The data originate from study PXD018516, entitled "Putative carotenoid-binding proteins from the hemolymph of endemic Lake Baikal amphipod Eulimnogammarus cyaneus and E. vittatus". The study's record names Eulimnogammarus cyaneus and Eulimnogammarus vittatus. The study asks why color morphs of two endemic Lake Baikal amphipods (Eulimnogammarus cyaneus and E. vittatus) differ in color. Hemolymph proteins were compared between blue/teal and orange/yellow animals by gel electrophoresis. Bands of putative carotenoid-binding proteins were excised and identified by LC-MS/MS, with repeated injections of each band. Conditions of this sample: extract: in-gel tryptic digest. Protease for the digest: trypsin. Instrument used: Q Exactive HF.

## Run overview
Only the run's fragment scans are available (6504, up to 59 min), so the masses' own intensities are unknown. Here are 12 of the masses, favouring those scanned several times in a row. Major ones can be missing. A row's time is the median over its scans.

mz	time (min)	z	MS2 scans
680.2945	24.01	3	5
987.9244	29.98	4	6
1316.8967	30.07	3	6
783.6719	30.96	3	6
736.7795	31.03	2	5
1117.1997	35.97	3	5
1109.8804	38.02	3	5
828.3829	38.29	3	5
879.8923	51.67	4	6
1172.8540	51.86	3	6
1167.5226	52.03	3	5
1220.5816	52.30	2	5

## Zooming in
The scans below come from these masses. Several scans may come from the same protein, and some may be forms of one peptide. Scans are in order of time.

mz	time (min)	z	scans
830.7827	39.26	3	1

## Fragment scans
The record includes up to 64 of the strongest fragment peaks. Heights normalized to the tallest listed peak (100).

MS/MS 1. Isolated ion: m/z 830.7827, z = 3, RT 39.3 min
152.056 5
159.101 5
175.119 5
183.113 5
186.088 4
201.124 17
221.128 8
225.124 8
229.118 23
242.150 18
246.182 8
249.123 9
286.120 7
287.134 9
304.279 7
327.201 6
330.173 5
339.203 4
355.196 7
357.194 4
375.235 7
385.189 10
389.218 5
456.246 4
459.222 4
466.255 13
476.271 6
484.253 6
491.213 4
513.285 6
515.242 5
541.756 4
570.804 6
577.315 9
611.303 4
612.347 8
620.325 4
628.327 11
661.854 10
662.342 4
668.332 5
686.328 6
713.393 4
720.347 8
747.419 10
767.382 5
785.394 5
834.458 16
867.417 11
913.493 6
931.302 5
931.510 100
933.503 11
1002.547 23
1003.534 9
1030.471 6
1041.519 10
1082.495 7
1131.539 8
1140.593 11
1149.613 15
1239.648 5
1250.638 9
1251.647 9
What it could be:
1. VETGQIKPGMVVTFAPSGLTTEVK isolated at M+1 (0.99)
Source protein: Elongation factor 1-alpha (EF1-alpha, A0A075E1X9, Eulimnogammarus cyaneus)
Fragment annotation:
246.18,y2
476.27,y4
577.32,y5
747.42,y7
834.46,y8
931.51,y9
466.26,y9 2+
1002.55,y10
1149.61,y11
1250.64,y12
229.12,b2
515.24,b5
628.33,b6
1041.52,b10
1140.59,b11
570.80,b11 2+
1239.65,b12
913.49,y9-H2O
611.30,b6-NH3
661.85,b13-H2O 2+
662.34,b13-NH3 2+
201.12,a2
186.09,internal GQ
221.13,internal TF-CO
242.15,internal QI
249.12,internal TF
286.12,internal PGM
287.13,internal TGQ
355.20,internal PSGL
385.19,internal PGMV
456.25,internal PSGLT
484.25,internal PGMVV
1251.65,y12 isotope

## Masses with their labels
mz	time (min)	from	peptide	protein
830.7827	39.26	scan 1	VETGQIKPGMVVTFAPSGLTTEVK isolated at M+1	EF1-alpha